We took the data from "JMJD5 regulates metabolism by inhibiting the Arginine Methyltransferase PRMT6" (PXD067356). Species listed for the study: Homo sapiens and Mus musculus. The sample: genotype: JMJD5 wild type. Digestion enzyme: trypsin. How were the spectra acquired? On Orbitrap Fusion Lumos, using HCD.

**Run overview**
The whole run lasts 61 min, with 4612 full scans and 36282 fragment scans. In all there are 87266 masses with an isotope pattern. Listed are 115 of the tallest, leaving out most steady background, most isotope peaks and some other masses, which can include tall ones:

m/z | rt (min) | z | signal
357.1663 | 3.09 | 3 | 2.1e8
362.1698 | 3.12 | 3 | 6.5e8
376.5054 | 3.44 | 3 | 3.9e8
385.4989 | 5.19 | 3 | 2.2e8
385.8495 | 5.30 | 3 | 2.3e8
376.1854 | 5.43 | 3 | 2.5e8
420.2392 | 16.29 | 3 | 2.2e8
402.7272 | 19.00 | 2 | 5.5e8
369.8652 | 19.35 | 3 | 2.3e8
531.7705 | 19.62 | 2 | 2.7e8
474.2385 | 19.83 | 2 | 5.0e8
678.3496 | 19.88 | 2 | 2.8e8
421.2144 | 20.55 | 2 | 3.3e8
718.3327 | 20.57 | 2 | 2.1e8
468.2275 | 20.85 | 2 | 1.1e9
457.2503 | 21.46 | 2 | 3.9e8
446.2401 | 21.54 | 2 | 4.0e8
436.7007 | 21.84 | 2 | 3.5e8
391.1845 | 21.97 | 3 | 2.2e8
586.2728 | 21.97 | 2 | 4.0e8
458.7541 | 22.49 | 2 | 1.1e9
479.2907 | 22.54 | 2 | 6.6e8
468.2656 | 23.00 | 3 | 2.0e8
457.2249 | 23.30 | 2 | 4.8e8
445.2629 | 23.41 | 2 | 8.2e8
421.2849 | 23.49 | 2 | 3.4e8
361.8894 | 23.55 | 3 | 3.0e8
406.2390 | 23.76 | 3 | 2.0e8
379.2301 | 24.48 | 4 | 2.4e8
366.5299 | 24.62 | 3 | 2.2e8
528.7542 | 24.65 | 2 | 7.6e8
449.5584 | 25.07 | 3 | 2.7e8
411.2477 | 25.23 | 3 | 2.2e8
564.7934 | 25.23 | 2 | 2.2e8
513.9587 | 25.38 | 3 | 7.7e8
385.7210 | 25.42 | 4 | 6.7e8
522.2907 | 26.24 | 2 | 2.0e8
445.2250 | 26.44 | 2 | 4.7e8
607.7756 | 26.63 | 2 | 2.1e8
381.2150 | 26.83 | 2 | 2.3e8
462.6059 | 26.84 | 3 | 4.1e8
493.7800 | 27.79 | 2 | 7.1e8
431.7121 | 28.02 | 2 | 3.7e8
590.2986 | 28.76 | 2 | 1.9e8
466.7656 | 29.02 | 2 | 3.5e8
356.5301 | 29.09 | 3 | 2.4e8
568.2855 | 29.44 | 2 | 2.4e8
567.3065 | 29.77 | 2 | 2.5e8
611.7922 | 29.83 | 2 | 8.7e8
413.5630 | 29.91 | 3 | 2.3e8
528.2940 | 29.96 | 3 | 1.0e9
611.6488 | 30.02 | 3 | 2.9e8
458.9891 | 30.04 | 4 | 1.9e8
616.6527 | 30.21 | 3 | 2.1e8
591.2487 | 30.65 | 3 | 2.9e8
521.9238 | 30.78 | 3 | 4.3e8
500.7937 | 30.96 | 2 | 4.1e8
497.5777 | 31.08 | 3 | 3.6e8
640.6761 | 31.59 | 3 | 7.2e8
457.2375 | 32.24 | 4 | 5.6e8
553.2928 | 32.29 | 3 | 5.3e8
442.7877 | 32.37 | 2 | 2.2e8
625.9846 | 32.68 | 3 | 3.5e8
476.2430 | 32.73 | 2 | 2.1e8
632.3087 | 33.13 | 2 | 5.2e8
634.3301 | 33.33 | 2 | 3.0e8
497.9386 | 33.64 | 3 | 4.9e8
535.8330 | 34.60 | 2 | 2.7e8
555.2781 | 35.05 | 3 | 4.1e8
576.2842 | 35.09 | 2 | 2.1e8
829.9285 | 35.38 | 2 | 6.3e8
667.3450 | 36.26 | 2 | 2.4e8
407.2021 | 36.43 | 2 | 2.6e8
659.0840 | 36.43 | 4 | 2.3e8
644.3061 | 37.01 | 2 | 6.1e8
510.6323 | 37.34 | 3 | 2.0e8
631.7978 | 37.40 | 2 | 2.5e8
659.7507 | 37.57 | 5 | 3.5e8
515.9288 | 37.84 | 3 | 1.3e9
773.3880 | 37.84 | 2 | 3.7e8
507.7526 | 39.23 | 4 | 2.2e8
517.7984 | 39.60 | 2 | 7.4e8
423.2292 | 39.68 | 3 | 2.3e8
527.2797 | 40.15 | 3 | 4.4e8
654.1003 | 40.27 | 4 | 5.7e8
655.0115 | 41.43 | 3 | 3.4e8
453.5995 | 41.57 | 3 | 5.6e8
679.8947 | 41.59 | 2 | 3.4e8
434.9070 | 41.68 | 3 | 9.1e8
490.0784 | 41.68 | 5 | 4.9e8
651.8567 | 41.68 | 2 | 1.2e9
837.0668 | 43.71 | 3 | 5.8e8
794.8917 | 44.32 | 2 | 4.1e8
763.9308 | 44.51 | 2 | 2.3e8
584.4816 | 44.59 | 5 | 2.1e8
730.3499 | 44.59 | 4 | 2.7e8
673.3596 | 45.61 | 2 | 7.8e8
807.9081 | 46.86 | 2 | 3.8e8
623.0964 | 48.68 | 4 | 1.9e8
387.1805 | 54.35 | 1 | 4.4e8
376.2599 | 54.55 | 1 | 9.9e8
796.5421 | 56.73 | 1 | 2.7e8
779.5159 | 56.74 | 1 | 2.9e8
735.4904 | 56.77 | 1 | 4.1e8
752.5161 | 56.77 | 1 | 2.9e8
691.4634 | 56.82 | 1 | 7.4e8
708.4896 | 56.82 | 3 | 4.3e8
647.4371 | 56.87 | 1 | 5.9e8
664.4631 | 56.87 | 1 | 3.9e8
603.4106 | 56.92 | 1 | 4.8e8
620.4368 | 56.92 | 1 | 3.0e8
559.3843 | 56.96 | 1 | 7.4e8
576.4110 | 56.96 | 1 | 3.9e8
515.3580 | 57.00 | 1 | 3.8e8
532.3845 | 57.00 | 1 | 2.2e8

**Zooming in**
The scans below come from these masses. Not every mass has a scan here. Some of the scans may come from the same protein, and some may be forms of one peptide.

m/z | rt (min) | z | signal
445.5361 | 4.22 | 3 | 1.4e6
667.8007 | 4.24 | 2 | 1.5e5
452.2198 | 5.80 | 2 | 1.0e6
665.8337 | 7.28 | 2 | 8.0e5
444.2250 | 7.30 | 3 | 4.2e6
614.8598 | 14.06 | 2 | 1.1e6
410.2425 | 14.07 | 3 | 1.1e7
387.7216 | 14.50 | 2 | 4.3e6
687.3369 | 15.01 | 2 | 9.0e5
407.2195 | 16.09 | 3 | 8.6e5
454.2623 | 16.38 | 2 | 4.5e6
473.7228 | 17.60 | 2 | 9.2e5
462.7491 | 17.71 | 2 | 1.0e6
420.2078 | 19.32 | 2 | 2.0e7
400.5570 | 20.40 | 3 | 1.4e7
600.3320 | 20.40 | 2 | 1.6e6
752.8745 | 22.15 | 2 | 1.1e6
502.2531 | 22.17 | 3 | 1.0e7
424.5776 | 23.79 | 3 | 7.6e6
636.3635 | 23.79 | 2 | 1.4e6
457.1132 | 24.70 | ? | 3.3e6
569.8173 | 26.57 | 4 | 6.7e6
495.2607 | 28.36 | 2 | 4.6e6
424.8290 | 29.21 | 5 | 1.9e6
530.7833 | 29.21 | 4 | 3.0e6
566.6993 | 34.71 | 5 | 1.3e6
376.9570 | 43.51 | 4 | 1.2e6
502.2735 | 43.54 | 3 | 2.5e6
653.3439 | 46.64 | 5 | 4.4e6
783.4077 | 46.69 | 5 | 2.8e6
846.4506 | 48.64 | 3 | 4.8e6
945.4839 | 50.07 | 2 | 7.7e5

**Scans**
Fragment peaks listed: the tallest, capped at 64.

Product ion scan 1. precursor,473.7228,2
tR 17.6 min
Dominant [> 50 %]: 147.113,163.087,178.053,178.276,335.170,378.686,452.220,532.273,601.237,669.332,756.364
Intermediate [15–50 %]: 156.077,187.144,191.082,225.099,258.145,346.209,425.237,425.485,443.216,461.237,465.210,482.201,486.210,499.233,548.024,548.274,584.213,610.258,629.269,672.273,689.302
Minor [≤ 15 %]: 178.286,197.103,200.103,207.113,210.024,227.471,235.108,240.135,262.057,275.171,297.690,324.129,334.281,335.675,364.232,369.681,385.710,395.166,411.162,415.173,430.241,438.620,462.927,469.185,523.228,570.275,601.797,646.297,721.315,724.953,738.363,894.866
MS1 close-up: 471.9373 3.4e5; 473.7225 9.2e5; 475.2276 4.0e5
Possible sequences:
#1 (carb)-FSHADAQK (high)
From: Zinc finger protein 638 (ZNF638, Q14966)
Assignments: 147.113 (y1), 275.171 (y2), 346.209 (y3), 461.237 (y4), 532.273 (y5), 669.332 (y6), 335.170 (y6^2), 756.364 (y7), 378.686 (y7^2), 191.082 (b1), 415.173 (b3), 486.210 (b4), 601.237 (b5), 672.273 (b6), 258.145 (y2-NH3), 369.681 (y7-H2O^2), 163.087 (a1), 465.210 (prec-NH3^2), 197.103 (internal SH-CO), 200.103 (internal AQ), 225.099 (internal SH), 324.129 (internal HAD), 395.166 (internal HADA), 411.162 (internal SHAD)

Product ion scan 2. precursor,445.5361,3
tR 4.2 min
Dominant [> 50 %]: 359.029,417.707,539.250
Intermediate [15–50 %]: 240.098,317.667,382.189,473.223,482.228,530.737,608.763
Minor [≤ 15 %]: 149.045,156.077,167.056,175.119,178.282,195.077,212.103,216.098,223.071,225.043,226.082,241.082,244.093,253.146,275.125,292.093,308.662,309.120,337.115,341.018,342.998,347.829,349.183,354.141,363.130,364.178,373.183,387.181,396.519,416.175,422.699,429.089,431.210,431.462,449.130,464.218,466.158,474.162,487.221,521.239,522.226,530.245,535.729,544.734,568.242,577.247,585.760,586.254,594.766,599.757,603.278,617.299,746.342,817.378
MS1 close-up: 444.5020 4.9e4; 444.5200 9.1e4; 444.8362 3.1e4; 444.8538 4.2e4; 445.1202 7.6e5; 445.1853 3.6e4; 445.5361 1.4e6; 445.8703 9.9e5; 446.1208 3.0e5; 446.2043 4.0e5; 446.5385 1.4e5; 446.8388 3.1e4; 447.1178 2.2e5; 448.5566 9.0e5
Possible sequences:
#1 EQNEAEERSSR (very high)
From: Zinc finger protein 638 (ZNF638, Q14966)
Assignments: 175.119 (y1), 349.183 (y3), 253.146 (y4^2), 317.667 (y5^2), 382.189 (y6^2), 417.707 (y7^2), 482.228 (y8^2), 539.250 (y9^2), 603.278 (y10^2), 617.299 (y5-NH3), 308.662 (y5-H2O^2), 746.342 (y6-NH3), 373.183 (y6-H2O^2), 817.378 (y7-NH3), 473.223 (y8-H2O^2), 530.245 (y9-H2O^2), 530.737 (y9-NH3^2), 594.766 (y10-NH3^2), 240.098 (b2-H2O), 241.082 (b2-NH3), 354.141 (b3-H2O), 216.098 (internal NE-CO), 226.082 (internal NE-H2O), 244.093 (internal NE)

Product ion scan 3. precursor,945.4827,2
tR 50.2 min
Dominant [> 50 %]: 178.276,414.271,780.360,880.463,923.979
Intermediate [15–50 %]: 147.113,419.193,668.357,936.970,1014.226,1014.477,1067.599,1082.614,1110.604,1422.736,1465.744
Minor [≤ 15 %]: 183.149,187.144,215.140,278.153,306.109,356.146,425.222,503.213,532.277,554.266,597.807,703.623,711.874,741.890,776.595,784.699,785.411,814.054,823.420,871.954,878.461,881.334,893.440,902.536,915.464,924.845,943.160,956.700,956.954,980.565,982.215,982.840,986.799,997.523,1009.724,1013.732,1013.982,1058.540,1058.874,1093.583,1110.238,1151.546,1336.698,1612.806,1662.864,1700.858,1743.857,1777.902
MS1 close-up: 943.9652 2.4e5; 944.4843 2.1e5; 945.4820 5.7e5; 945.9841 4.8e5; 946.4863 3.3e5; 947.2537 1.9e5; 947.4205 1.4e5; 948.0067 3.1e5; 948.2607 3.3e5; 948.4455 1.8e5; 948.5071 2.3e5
Possible sequences:
#1 (carb)-SPPQLRQFLPEEFMK (high)
From: Protein DENND6A (DENND6A, Q8IWF6)
Assignments: 147.113 (y1), 278.153 (y2), 425.222 (y3), 554.266 (y4), 780.360 (y6), 893.440 (y7), 1662.864 (y13), 880.463 (y14^2), 997.523 (b8), 1110.604 (b9), 1336.698 (b11), 1465.744 (b12), 1612.806 (b13), 1743.857 (b14), 1151.546 (y9-NH3), 823.420 (y13-NH3^2), 871.954 (y14-NH3^2), 1093.583 (b9-NH3), 1082.614 (a9), 936.970 (prec-NH3^2), 356.146 (internal PEE), 503.213 (internal PEEF)

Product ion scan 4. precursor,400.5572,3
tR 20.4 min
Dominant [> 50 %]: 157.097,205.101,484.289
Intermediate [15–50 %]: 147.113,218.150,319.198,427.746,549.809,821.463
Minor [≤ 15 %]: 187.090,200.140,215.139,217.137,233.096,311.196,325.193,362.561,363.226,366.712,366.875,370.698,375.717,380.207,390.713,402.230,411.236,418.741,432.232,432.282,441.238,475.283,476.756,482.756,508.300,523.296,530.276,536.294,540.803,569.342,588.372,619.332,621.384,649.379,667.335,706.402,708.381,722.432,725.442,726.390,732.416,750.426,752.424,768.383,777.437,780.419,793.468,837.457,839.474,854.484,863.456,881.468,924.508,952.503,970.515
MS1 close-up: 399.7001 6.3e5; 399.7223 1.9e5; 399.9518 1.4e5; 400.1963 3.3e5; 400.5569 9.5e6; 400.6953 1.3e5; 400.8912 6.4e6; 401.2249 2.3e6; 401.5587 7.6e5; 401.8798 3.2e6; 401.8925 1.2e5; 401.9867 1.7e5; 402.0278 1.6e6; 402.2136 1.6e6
Possible sequences:
#1 TMIERHLTAK (very high)
From: Zinc finger protein 638 (ZNF638, Q14966)
Assignments: 147.113 (y1), 218.150 (y2), 319.198 (y3), 432.282 (y4), 569.342 (y5), 725.442 (y6), 363.226 (y6^2), 854.484 (y7), 427.746 (y7^2), 484.289 (y8^2), 549.809 (y9^2), 366.875 (y9^3), 233.096 (b2), 768.383 (b6), 881.468 (b7), 441.238 (b7^2), 200.140 (y2-H2O), 837.457 (y7-NH3), 418.741 (y7-H2O^2), 475.283 (y8-H2O^2), 540.803 (y9-H2O^2), 863.456 (b7-H2O), 432.232 (b7-H2O^2), 482.756 (b8-H2O^2), 205.101 (a2), 215.139 (internal LT), 508.300 (internal RHLT), 530.276 (internal MIER), 536.294 (internal IERH)

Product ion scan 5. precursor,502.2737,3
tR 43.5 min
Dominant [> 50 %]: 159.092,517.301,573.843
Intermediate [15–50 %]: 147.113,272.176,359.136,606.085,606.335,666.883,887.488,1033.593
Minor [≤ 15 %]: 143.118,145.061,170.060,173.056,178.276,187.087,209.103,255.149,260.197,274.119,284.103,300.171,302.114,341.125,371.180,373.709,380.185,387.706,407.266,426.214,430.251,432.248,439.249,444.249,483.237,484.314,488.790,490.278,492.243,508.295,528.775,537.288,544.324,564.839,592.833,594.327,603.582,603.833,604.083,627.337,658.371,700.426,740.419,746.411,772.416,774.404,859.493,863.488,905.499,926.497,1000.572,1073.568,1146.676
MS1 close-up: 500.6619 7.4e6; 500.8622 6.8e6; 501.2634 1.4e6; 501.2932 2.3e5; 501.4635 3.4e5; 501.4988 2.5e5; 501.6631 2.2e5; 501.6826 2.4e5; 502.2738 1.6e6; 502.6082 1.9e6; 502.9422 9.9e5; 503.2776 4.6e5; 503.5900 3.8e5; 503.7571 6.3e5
Possible sequences:
#1 GDWIGLYRHFLK (very high)
From: Protein DENND6A (DENND6A, Q8IWF6)
Assignments: 147.113 (y1), 260.197 (y2), 407.266 (y3), 544.324 (y4), 700.426 (y5), 863.488 (y6), 432.248 (y6^2), 488.790 (y7^2), 1033.593 (y8), 517.301 (y8^2), 1146.676 (y9), 573.843 (y9^2), 666.883 (y10^2), 173.056 (b2), 359.136 (b3), 658.371 (y10-NH3^2), 341.125 (b3-H2O), 145.061 (a2), 272.176 (internal WI-CO), 274.119 (internal DW-CO), 300.171 (internal WI), 302.114 (internal DW), 490.278 (internal GLYR), 159.092 (imm. W)

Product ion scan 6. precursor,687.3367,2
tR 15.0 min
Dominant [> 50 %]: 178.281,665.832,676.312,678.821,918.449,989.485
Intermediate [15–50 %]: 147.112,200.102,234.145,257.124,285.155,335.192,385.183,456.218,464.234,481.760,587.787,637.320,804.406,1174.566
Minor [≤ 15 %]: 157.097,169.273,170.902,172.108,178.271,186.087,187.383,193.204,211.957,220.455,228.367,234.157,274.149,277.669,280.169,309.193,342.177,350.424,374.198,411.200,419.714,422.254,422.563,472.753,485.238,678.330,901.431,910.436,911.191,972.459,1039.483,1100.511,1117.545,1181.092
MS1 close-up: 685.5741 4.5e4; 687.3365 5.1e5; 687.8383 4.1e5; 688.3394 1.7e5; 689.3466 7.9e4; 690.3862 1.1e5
Possible sequences:
#1 (carb)-GVGQANKPDETSK (high)
From: Zinc finger protein 638 (ZNF638, Q14966)
Assignments: 147.112 (y1), 234.145 (y2), 335.192 (y3), 464.234 (y4), 676.312 (y6), 804.406 (y7), 918.449 (y8), 989.485 (y9), 1117.545 (y10), 1174.566 (y11), 587.787 (y11^2), 637.320 (y12^2), 200.102 (b2), 257.124 (b3), 385.183 (b4), 456.218 (b5), 910.436 (b9), 1039.483 (b10), 901.431 (y8-NH3), 972.459 (y9-NH3), 1100.511 (y10-NH3), 172.108 (a2), 678.330 (prec-H2O^2), 678.821 (prec-NH3^2), 157.097 (internal VG), 186.087 (internal GQ), 285.155 (internal VGQ)

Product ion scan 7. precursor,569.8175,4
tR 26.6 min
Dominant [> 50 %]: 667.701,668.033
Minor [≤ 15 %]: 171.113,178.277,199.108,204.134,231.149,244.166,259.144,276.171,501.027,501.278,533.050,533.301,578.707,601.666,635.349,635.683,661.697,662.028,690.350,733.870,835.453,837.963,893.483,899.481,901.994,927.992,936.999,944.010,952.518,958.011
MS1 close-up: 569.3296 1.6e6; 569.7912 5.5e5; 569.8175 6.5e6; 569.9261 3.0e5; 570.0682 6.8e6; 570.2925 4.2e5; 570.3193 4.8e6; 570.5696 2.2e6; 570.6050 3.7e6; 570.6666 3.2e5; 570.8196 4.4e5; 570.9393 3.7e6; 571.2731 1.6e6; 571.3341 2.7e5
Possible sequences:
#1 FKPTQSSLTRGGSGRISALQGK (low)
From: Zinc finger protein 638 (ZNF638, Q14966), if the peptide is right
Assignments: 204.134 (y2), 837.963 (y17^2), 901.994 (y18^2), 601.666 (y18^3), 952.518 (y19^2), 635.349 (y19^3), 667.701 (y20^3), 501.027 (y20^4), 533.050 (y21^4), 276.171 (b2), 893.483 (y18-NH3^2), 944.010 (y19-NH3^2), 259.144 (b2-NH3), 171.113 (internal PT-CO), 199.108 (internal PT), 501.278 (y20^4 isotope), 533.301 (y21^4 isotope), 635.683 (y19^3 isotope), 668.033 (y20^3 isotope)

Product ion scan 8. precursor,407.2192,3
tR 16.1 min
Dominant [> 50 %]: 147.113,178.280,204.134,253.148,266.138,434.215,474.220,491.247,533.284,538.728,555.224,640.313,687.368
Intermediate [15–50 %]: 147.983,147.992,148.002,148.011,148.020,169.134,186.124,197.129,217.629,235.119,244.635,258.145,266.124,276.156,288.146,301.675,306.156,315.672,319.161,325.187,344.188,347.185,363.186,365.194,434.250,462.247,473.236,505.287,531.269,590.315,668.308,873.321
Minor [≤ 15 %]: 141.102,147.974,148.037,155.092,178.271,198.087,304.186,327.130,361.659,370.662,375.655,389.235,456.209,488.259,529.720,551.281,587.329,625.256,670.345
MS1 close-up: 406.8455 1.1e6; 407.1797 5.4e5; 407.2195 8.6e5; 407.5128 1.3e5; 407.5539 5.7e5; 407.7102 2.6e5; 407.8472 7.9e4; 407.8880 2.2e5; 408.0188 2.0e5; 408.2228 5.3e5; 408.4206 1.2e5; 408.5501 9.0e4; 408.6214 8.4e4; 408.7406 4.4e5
Possible sequences:
#1 APHQVPVQSEK (very high)
From: Pre-mRNA cleavage complex 2 protein Pcf11 (PCF11, O94913)
Assignments: 147.113 (y1), 276.156 (y2), 363.186 (y3), 491.247 (y4), 590.315 (y5), 687.368 (y6), 344.188 (y6^2), 306.156 (b3), 434.215 (b4), 533.284 (b5), 315.672 (b6^2), 258.145 (y2-H2O), 473.236 (y4-H2O), 474.220 (y4-NH3), 670.345 (y6-NH3), 288.146 (b3-H2O), 141.102 (a2), 505.287 (a5), 325.187 (internal QVP), 365.194 (internal HQV), 462.247 (internal PHQV)

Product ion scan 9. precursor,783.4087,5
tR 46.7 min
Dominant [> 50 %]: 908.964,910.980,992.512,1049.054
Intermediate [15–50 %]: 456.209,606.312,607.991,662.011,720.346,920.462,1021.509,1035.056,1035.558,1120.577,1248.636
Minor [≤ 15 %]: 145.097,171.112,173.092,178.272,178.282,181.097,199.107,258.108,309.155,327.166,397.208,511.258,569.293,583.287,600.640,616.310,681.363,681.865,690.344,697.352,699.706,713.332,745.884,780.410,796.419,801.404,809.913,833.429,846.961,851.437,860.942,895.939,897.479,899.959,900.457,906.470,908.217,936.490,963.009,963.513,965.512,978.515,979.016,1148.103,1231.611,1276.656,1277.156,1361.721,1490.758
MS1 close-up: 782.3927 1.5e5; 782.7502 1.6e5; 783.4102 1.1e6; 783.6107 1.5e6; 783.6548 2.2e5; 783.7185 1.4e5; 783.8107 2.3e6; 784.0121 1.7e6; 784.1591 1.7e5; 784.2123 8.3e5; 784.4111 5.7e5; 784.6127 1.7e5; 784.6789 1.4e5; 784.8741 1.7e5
Possible sequences:
#1 TALWHRLQGRPFVEEYIPTQEIQVTSIHWSYK (high)
From: Rab-like protein 6 (RABL6, Q3YEC7)
Assignments: 397.208 (y3), 199.107 (y3^2), 583.287 (y4), 720.346 (y5), 833.429 (y6), 920.462 (y7), 1021.509 (y8), 511.258 (y8^2), 1120.577 (y9), 1248.636 (y10), 1361.721 (y11), 681.363 (y11^2), 1490.758 (y12), 745.884 (y12^2), 809.913 (y13^2), 908.964 (y15^2), 606.312 (y15^3), 965.512 (y16^2), 173.092 (b2), 910.980 (b15^2), 992.512 (b16^2), 662.011 (b16^3), 1049.054 (b17^2), 699.706 (b17^3), 1148.103 (b19^2), 1276.656 (b21^2), 851.437 (b21^3), 1231.611 (y10-NH3), 616.310 (y10-NH3^2), 801.404 (y13-NH3^2), 899.959 (y15-H2O^2), 900.457 (y15-NH3^2), 145.097 (a2), 258.108 (internal QE), 309.155 (internal PTQ-H2O), 327.166 (internal PTQ), 456.209 (internal PTQE), 569.293 (internal PTQEI), 697.352 (internal PTQEIQ), 681.865 (y11^2 isotope), 1277.156 (b21^2 isotope)

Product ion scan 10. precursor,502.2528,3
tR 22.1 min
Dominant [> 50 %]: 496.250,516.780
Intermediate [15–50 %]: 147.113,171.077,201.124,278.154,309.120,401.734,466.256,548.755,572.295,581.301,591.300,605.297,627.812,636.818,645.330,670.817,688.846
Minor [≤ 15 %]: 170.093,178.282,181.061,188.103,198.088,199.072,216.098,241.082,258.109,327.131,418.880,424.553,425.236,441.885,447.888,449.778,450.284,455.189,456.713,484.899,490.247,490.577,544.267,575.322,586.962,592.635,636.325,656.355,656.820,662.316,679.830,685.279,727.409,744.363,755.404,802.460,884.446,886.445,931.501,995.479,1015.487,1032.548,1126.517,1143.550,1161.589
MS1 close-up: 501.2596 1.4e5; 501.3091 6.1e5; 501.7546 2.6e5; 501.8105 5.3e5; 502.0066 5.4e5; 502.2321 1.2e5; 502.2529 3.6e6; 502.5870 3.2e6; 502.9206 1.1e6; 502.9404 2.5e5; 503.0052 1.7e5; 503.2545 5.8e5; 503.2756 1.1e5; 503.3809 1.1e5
Possible sequences:
#1 QSQETEARPSIMK (very high)
From: Zinc finger protein 638 (ZNF638, Q14966)
Assignments: 147.113 (y1), 278.154 (y2), 575.322 (y5), 802.460 (y7), 401.734 (y7^2), 931.501 (y8), 466.256 (y8^2), 1032.548 (y9), 516.780 (y9^2), 1161.589 (y10), 581.301 (y10^2), 645.330 (y11^2), 688.846 (y12^2), 216.098 (b2), 572.295 (y10-H2O^2), 636.325 (y11-H2O^2), 636.818 (y11-NH3^2), 198.088 (b2-H2O), 199.072 (b2-NH3), 327.131 (b3-NH3), 455.189 (b4-H2O), 685.279 (b6-H2O), 456.713 (b8-H2O^2), 548.755 (b10-H2O^2), 605.297 (b11-H2O^2), 670.817 (b12-H2O^2), 188.103 (a2), 496.250 (prec-H2O^3), 201.124 (internal SI), 258.109 (internal QE)

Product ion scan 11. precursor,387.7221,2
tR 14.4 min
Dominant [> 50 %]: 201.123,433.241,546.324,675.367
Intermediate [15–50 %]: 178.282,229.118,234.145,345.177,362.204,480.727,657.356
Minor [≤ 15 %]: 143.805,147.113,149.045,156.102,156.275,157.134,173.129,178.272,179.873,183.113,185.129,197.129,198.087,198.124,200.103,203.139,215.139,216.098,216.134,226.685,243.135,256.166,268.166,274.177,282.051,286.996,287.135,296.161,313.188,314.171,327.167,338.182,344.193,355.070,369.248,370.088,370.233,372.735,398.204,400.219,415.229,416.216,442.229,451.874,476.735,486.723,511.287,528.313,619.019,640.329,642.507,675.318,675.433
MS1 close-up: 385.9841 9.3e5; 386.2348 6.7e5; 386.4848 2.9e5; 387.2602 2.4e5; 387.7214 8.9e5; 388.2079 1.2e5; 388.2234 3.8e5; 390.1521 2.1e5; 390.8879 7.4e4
Possible sequences:
#1 VELAQSK (very high)
From: Zinc finger protein 638 (ZNF638, Q14966)
Assignments: 147.113 (y1), 234.145 (y2), 362.204 (y3), 433.241 (y4), 546.324 (y5), 675.367 (y6), 229.118 (b2), 216.134 (y2-H2O), 344.193 (y3-H2O), 345.177 (y3-NH3), 415.229 (y4-H2O), 416.216 (y4-NH3), 528.313 (y5-H2O), 657.356 (y6-H2O), 201.123 (a2), 157.134 (internal LA-CO), 185.129 (internal LA), 198.087 (internal QS-H2O), 200.103 (internal AQ), 215.139 (internal EL-CO), 216.098 (internal QS), 243.135 (internal EL), 287.135 (internal AQS), 296.161 (internal ELA-H2O), 313.188 (internal LAQ), 314.171 (internal ELA), 400.219 (internal LAQS), 442.229 (internal ELAQ)

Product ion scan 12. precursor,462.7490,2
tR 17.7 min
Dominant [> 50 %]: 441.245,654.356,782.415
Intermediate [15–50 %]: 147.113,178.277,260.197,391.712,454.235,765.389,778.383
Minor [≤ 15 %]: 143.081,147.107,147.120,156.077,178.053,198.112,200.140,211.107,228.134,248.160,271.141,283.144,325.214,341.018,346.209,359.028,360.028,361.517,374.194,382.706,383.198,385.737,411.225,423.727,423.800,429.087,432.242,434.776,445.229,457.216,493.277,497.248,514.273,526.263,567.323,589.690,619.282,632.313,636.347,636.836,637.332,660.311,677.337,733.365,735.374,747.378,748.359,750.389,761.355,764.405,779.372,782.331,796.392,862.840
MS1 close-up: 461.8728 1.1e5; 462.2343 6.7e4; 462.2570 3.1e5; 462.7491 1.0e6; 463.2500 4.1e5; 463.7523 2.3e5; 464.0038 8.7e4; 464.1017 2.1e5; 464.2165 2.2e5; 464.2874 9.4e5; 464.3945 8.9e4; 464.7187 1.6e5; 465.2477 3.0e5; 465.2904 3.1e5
Possible sequences:
#1 (carb)-VQSRYTK (high)
From: Zinc finger protein 638 (ZNF638, Q14966)
Assignments: 147.113 (y1), 248.160 (y2), 411.225 (y3), 567.323 (y4), 654.356 (y5), 782.415 (y6), 391.712 (y6^2), 143.081 (b1), 271.141 (b2), 514.273 (b4), 677.337 (b5), 778.383 (b6), 636.347 (y5-H2O), 637.332 (y5-NH3), 764.405 (y6-H2O), 765.389 (y6-NH3), 382.706 (y6-H2O^2), 383.198 (y6-NH3^2), 497.248 (b4-NH3), 660.311 (b5-NH3), 761.355 (b6-NH3), 750.389 (a6), 454.235 (prec-NH3^2)

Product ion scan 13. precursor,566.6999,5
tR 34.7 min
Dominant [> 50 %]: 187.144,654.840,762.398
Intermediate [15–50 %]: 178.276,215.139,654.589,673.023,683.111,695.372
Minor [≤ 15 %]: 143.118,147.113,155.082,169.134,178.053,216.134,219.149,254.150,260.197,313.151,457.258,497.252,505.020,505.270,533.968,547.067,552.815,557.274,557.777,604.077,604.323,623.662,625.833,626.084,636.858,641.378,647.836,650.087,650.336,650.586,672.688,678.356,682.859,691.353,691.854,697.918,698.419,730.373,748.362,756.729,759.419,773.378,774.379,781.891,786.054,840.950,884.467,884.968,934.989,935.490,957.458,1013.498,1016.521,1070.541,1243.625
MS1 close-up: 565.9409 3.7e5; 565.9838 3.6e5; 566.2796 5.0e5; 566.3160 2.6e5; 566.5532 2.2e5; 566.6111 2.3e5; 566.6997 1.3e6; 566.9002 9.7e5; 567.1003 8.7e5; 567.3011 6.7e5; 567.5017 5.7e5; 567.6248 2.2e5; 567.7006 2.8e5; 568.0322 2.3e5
Possible sequences:
#1 TLDSKPGVYTSYKPYLNRDEEIIK (high)
From: Protein DENND6A (DENND6A, Q8IWF6)
Assignments: 147.113 (y1), 260.197 (y2), 187.144 (y3^2), 695.372 (y11^2), 759.419 (y12^2), 840.950 (y13^2), 884.467 (y14^2), 934.989 (y15^2), 623.662 (y15^3), 762.398 (y19^3), 215.139 (b2), 254.150 (internal PGV), 884.968 (y14^2 isotope), 935.490 (y15^2 isotope)

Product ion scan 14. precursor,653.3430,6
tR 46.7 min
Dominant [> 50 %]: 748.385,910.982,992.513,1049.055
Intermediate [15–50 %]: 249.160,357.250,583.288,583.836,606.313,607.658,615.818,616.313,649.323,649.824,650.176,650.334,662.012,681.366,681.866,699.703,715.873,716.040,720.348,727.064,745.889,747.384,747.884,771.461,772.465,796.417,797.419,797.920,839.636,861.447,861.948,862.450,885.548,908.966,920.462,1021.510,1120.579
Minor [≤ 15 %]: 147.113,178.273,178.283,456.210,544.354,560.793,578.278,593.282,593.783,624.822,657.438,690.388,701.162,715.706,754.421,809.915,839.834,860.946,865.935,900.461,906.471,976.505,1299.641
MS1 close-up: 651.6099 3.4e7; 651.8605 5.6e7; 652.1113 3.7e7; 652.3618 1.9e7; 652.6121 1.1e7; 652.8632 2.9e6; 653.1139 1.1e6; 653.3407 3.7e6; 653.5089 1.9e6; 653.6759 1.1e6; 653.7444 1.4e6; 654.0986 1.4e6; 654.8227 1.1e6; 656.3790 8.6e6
Possible sequences:
#1 TALWHRLQGRPFVEEYIPTQEIQVTSIHWSYK with an M+2 precursor (high)
From: Rab-like protein 6 (RABL6, Q3YEC7)
Assignments: 147.113 (y1), 583.288 (y4), 720.348 (y5), 920.462 (y7), 1021.510 (y8), 1120.579 (y9), 560.793 (y9^2), 624.822 (y10^2), 681.366 (y11^2), 745.889 (y12^2), 809.915 (y13^2), 908.966 (y15^2), 606.313 (y15^3), 910.982 (b15^2), 607.658 (b15^3), 992.513 (b16^2), 662.012 (b16^3), 1049.055 (b17^2), 699.703 (b17^3), 615.818 (y10-H2O^2), 616.313 (y10-NH3^2), 748.385 (b6-NH3), 650.176 (prec-NH3^6), 456.210 (internal PTQE), 681.866 (y11^2 isotope)

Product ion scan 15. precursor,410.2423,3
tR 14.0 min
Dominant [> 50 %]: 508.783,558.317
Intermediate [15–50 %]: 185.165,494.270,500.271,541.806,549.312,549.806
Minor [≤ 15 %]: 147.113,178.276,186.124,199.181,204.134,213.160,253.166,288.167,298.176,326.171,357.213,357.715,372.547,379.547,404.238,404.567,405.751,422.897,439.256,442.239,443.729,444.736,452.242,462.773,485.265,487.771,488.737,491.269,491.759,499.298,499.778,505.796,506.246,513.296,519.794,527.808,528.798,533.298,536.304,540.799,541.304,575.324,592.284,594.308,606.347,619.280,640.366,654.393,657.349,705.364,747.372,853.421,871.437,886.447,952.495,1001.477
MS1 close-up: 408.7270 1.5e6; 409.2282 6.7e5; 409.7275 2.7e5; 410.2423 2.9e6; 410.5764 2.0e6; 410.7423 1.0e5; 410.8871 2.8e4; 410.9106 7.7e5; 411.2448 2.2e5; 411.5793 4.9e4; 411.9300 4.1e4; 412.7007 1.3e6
Possible sequences:
#1 IVIRGDRNTGK (very high)
From: Rab-like protein 6 (RABL6, Q3YEC7)
Assignments: 147.113 (y1), 204.134 (y2), 575.324 (y5), 288.167 (y5^2), 747.372 (y7), 452.242 (y8^2), 508.783 (y9^2), 558.317 (y10^2), 372.547 (y10^3), 213.160 (b2), 654.393 (b6), 405.751 (b7^2), 462.773 (b8^2), 513.296 (b9^2), 541.806 (b10^2), 186.124 (y2-H2O), 886.447 (y8-NH3), 443.729 (y8-NH3^2), 499.778 (y9-H2O^2), 500.271 (y9-NH3^2), 549.312 (y10-H2O^2), 549.806 (y10-NH3^2), 533.298 (b10-NH3^2), 185.165 (a2), 404.238 (prec-H2O^3), 404.567 (prec-NH3^3), 442.239 (internal IRGD)

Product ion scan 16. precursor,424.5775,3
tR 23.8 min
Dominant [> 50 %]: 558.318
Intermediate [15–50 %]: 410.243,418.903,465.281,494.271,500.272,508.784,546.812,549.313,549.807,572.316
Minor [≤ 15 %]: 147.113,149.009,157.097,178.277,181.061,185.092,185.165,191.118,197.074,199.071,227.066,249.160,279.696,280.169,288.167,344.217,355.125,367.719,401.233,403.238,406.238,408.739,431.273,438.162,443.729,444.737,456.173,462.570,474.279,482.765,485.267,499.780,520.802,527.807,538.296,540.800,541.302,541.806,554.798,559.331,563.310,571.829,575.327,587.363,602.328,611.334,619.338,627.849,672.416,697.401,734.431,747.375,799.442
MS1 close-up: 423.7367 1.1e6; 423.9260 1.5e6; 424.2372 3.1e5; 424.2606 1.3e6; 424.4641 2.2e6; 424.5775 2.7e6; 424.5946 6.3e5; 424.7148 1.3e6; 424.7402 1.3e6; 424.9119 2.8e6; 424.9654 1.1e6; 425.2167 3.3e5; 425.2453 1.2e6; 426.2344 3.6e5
Relative to scan 15, the neutral mass is about 43.01 Da heavier. Recurring here: scan 15's y1, y5, y5^2, y7, y9^2 and y10^2. Shifted by that mass, divided by the ion's charge: scan 15's b6 to 697.401, b10^2 to 563.310.
Possible sequences:
#1 (carb)-IVIRGDRNTGK (high)
From: Rab-like protein 6 (RABL6, Q3YEC7)
Assignments: 147.113 (y1), 575.327 (y5), 288.167 (y5^2), 747.375 (y7), 508.784 (y9^2), 558.318 (y10^2), 157.097 (b1), 697.401 (b6), 563.310 (b10^2), 443.729 (y8-NH3^2), 499.780 (y9-H2O^2), 500.272 (y9-NH3^2), 549.313 (y10-H2O^2), 549.807 (y10-NH3^2), 554.798 (b10-NH3^2), 418.903 (prec-NH3^3)

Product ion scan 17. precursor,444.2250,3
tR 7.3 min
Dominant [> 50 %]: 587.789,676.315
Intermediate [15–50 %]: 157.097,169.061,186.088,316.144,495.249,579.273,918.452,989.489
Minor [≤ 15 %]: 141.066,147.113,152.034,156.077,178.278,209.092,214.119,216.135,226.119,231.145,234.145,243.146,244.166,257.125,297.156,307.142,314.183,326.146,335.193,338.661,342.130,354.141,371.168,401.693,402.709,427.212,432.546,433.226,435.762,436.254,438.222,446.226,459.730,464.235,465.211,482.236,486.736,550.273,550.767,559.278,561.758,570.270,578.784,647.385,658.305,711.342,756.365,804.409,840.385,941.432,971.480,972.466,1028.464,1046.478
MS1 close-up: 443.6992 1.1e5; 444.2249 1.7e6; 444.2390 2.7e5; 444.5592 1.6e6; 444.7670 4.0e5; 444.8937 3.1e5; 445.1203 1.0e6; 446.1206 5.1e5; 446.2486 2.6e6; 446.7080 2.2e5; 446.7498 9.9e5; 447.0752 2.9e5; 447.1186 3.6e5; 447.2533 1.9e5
Against scan 6, this peptide measures about 43.01 Da lighter. Shared peaks include scan 6's y2, y3, y4, y6, y7, y8, y9 and y11^2. Moved by the same mass: scan 6's b2 to 157.097, b3 to 214.119.
Possible sequences:
#1 GVGQANKPDETSK (very high)
From: Zinc finger protein 638 (ZNF638, Q14966)
Assignments: 147.113 (y1), 234.145 (y2), 335.193 (y3), 464.235 (y4), 676.315 (y6), 338.661 (y6^2), 804.409 (y7), 402.709 (y7^2), 918.452 (y8), 459.730 (y8^2), 989.489 (y9), 495.249 (y9^2), 559.278 (y10^2), 587.789 (y11^2), 157.097 (b2), 214.119 (b3), 216.135 (y2-H2O), 446.226 (y4-H2O), 658.305 (y6-H2O), 971.480 (y9-H2O), 972.466 (y9-NH3), 486.736 (y9-NH3^2), 550.273 (y10-H2O^2), 550.767 (y10-NH3^2), 578.784 (y11-H2O^2), 438.222 (prec-H2O^3), 186.088 (internal GQ), 243.146 (internal NK), 257.125 (internal GQA), 314.183 (internal ANK), 342.130 (internal PDE), 371.168 (internal GQAN)

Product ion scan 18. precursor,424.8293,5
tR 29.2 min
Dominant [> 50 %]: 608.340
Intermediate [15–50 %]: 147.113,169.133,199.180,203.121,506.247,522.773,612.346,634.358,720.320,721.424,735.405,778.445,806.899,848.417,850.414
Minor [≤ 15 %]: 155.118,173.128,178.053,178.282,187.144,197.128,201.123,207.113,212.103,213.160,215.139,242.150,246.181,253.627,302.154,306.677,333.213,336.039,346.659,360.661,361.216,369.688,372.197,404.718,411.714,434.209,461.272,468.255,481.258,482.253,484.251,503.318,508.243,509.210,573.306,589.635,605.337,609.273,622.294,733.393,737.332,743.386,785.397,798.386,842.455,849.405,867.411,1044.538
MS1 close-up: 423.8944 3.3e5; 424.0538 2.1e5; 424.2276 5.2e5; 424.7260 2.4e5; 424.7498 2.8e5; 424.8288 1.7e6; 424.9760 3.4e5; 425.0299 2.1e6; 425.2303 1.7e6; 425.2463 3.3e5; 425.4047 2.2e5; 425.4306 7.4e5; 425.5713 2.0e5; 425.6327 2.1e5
Possible sequences:
#1 LLQADREHLPVKPDTMEK (high)
From: Protein DENND6A (DENND6A, Q8IWF6)
Assignments: 147.113 (y1), 508.243 (y4), 720.320 (y6), 360.661 (y6^2), 848.417 (y7), 1044.538 (y9), 522.773 (y9^2), 482.253 (b8^2), 404.718 (b7-H2O^2), 199.180 (a2)

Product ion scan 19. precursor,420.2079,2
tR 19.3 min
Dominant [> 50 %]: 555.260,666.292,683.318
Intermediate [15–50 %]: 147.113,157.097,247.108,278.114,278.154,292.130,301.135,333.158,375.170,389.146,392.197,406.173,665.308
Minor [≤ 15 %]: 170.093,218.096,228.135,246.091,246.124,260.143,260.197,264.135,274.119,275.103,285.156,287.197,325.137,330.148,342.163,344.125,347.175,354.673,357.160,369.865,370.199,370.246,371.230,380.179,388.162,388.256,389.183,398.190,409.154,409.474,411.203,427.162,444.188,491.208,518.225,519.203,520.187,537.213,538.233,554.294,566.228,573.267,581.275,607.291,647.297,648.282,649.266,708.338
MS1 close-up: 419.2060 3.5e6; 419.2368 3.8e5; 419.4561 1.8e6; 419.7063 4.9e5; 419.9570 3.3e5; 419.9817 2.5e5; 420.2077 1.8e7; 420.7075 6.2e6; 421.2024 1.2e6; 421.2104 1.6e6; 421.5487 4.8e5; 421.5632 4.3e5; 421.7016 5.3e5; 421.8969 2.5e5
Possible sequences:
#1 GVQYNMK (very high)
From: Rab-like protein 6 (RABL6, Q3YEC7)
Assignments: 147.113 (y1), 278.154 (y2), 392.197 (y3), 555.260 (y4), 683.318 (y5), 342.163 (y5^2), 157.097 (b2), 285.156 (b3), 260.143 (y2-H2O), 375.170 (y3-NH3), 538.233 (y4-NH3), 666.292 (y5-NH3), 411.203 (prec-H2O^2), 218.096 (internal NM-CO), 228.135 (internal VQ), 246.091 (internal NM), 264.135 (internal QY-CO), 278.114 (internal YN), 292.130 (internal QY), 406.173 (internal QYN), 409.154 (internal YNM), 537.213 (internal QYNM)

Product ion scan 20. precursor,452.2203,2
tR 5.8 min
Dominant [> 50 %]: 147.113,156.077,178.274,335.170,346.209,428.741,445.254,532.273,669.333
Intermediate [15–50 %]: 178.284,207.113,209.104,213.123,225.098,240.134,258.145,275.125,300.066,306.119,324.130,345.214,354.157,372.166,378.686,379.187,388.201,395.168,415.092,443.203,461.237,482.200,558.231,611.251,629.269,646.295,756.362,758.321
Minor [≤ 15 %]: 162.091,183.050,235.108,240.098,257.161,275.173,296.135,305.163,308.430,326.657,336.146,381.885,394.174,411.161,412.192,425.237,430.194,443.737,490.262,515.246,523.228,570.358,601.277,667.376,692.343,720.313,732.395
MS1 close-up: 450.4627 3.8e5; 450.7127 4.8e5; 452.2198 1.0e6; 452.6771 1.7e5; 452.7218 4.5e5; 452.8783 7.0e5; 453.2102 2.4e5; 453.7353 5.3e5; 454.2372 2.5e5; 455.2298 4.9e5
Relative to scan 1, this peptide measures about 43.00 Da lighter. Shared peaks include scan 1's y2, y3, y4, y5, y6, y6^2, y7 and y7^2. Shifted by that mass: scan 1's b3 to 372.166, b4 to 443.203, b5 to 558.231, b6 to 629.269.
Possible sequences:
#1 FSHADAQK (very high)
From: Zinc finger protein 638 (ZNF638, Q14966)
Assignments: 147.113 (y1), 275.173 (y2), 346.209 (y3), 461.237 (y4), 532.273 (y5), 669.333 (y6), 335.170 (y6^2), 756.362 (y7), 378.686 (y7^2), 235.108 (b2), 372.166 (b3), 443.203 (b4), 558.231 (b5), 629.269 (b6), 257.161 (y2-H2O), 258.145 (y2-NH3), 515.246 (y5-NH3), 326.657 (y6-NH3^2), 354.157 (b3-H2O), 207.113 (a2), 601.277 (a6), 209.104 (internal HA), 225.098 (internal SH), 296.135 (internal SHA), 324.130 (internal HAD), 395.168 (internal HADA), 411.161 (internal SHAD)

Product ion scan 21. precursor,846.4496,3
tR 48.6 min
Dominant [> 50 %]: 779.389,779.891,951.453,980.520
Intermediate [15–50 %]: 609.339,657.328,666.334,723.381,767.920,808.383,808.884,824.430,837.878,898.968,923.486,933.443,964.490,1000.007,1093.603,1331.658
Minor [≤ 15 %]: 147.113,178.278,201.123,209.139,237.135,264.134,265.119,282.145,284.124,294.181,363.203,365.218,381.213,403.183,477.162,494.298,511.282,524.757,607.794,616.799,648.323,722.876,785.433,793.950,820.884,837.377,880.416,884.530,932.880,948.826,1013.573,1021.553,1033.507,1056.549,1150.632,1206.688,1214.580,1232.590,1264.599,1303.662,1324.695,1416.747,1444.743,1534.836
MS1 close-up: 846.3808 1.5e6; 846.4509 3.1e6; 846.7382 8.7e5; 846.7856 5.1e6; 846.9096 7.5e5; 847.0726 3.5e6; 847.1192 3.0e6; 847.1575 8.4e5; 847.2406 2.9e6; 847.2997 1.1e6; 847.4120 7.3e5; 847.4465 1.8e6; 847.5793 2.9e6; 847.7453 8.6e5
Possible sequences:
#1 EYTTRTQAPPSVILGVTNPFFAK (very high)
From: Protein DENND6A (DENND6A, Q8IWF6)
Assignments: 147.113 (y1), 365.218 (y3), 609.339 (y5), 723.381 (y6), 824.430 (y7), 980.520 (y9), 1093.603 (y10), 1206.688 (y11), 793.950 (y15^2), 880.416 (b7), 951.453 (b8), 524.757 (b9^2), 1232.590 (b11), 616.799 (b11^2), 1331.658 (b12), 666.334 (b12^2), 1444.743 (b13), 722.876 (b13^2), 201.123 (y2-NH3), 785.433 (y15-NH3^2), 933.443 (b8-H2O), 1214.580 (b11-H2O), 607.794 (b11-H2O^2), 657.328 (b12-H2O^2), 265.119 (a2), 1303.662 (a12), 1416.747 (a13), 264.134 (internal PPS-H2O), 282.145 (internal PPS), 381.213 (internal PPSV), 494.298 (internal PPSVI)

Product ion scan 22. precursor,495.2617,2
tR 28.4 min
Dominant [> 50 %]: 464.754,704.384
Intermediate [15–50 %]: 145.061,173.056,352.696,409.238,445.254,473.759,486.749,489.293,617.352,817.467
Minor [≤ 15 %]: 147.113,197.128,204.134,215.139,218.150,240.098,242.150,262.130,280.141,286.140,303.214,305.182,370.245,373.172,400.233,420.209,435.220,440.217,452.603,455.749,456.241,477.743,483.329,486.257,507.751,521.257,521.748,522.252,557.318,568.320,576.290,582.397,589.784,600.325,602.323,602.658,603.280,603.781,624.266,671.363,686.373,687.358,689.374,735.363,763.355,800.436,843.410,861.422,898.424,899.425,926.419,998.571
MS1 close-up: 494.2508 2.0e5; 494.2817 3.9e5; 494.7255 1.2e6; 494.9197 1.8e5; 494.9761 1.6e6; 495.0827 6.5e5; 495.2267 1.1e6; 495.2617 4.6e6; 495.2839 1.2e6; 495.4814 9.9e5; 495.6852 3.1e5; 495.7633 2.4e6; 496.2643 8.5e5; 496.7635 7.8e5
Possible sequences: unidentified

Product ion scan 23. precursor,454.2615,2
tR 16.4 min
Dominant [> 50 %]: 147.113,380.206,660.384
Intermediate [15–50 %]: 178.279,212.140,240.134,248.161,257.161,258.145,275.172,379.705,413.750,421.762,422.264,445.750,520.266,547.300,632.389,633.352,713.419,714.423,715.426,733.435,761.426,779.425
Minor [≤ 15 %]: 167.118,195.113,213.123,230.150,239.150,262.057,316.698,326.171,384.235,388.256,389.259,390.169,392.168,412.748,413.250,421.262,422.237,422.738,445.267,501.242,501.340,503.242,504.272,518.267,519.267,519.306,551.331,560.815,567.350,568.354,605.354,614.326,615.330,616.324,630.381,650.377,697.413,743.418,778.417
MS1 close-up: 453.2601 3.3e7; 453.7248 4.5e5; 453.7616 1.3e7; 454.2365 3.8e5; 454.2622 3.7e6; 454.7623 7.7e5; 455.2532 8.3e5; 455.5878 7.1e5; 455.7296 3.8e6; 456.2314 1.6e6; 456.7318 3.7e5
Possible sequences: none found

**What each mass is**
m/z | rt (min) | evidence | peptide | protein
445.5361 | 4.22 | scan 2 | EQNEAEERSSR | ZNF638
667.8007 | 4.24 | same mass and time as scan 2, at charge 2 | EQNEAEERSSR | ZNF638
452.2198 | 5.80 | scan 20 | FSHADAQK | ZNF638
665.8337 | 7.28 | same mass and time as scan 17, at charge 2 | GVGQANKPDETSK | ZNF638
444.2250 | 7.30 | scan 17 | GVGQANKPDETSK | ZNF638
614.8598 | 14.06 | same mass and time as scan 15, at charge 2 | IVIRGDRNTGK | RABL6
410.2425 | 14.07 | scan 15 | IVIRGDRNTGK | RABL6
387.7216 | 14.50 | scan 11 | VELAQSK | ZNF638
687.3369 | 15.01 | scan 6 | (carb)-GVGQANKPDETSK | ZNF638
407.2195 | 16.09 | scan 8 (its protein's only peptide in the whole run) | APHQVPVQSEK | PCF11 (rests on one peptide)
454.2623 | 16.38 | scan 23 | not assigned | -
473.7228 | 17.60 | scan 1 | (carb)-FSHADAQK | ZNF638
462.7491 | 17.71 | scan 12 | (carb)-VQSRYTK | ZNF638
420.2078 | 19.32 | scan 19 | GVQYNMK | RABL6
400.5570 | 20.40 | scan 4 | TMIERHLTAK | ZNF638
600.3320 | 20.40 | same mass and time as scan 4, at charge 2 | TMIERHLTAK | ZNF638
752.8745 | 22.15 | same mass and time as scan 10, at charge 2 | QSQETEARPSIMK | ZNF638
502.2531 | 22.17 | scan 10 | QSQETEARPSIMK | ZNF638
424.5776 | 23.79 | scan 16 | (carb)-IVIRGDRNTGK | RABL6
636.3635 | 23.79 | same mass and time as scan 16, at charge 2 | (carb)-IVIRGDRNTGK | RABL6
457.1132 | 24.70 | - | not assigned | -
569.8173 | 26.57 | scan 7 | FKPTQSSLTRGGSGRISALQGK (uncertain) | ZNF638, if the peptide is right
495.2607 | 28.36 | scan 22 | not assigned | -
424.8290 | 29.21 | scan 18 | LLQADREHLPVKPDTMEK | DENND6A
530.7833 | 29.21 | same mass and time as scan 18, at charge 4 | LLQADREHLPVKPDTMEK | DENND6A
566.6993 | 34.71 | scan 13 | TLDSKPGVYTSYKPYLNRDEEIIK | DENND6A
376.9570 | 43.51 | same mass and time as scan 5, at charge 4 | GDWIGLYRHFLK | DENND6A
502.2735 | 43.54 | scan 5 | GDWIGLYRHFLK | DENND6A
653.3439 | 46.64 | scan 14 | TALWHRLQGRPFVEEYIPTQEIQVTSIHWSYK with an M+2 precursor | RABL6
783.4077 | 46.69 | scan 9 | TALWHRLQGRPFVEEYIPTQEIQVTSIHWSYK | RABL6
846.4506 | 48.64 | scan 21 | EYTTRTQAPPSVILGVTNPFFAK | DENND6A
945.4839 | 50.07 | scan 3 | (carb)-SPPQLRQFLPEEFMK | DENND6A

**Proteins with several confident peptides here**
- Scans 1, 2, 4, 6, 10, 11, 12, 17 and 20: 7 peptides of Zinc finger protein 638 (ZNF638, Q14966). These scans cover residues 131-137, 396-403, 1366-1378, 1489-1501, 1792-1798, 1841-1850 and 1968-1978 of its 1978 residues. Scan 7 may belong here too.
- Scans 3, 5, 13, 18 and 21: 5 peptides of Protein DENND6A (DENND6A, Q8IWF6). These scans cover residues 338-360, 394-417, 470-484, 499-510 and 565-582 of its 608 residues.
- Scans 9, 14, 15, 16 and 19: 3 peptides of Rab-like protein 6 (RABL6, Q3YEC7). These scans cover residues 39-88 of its 729 residues.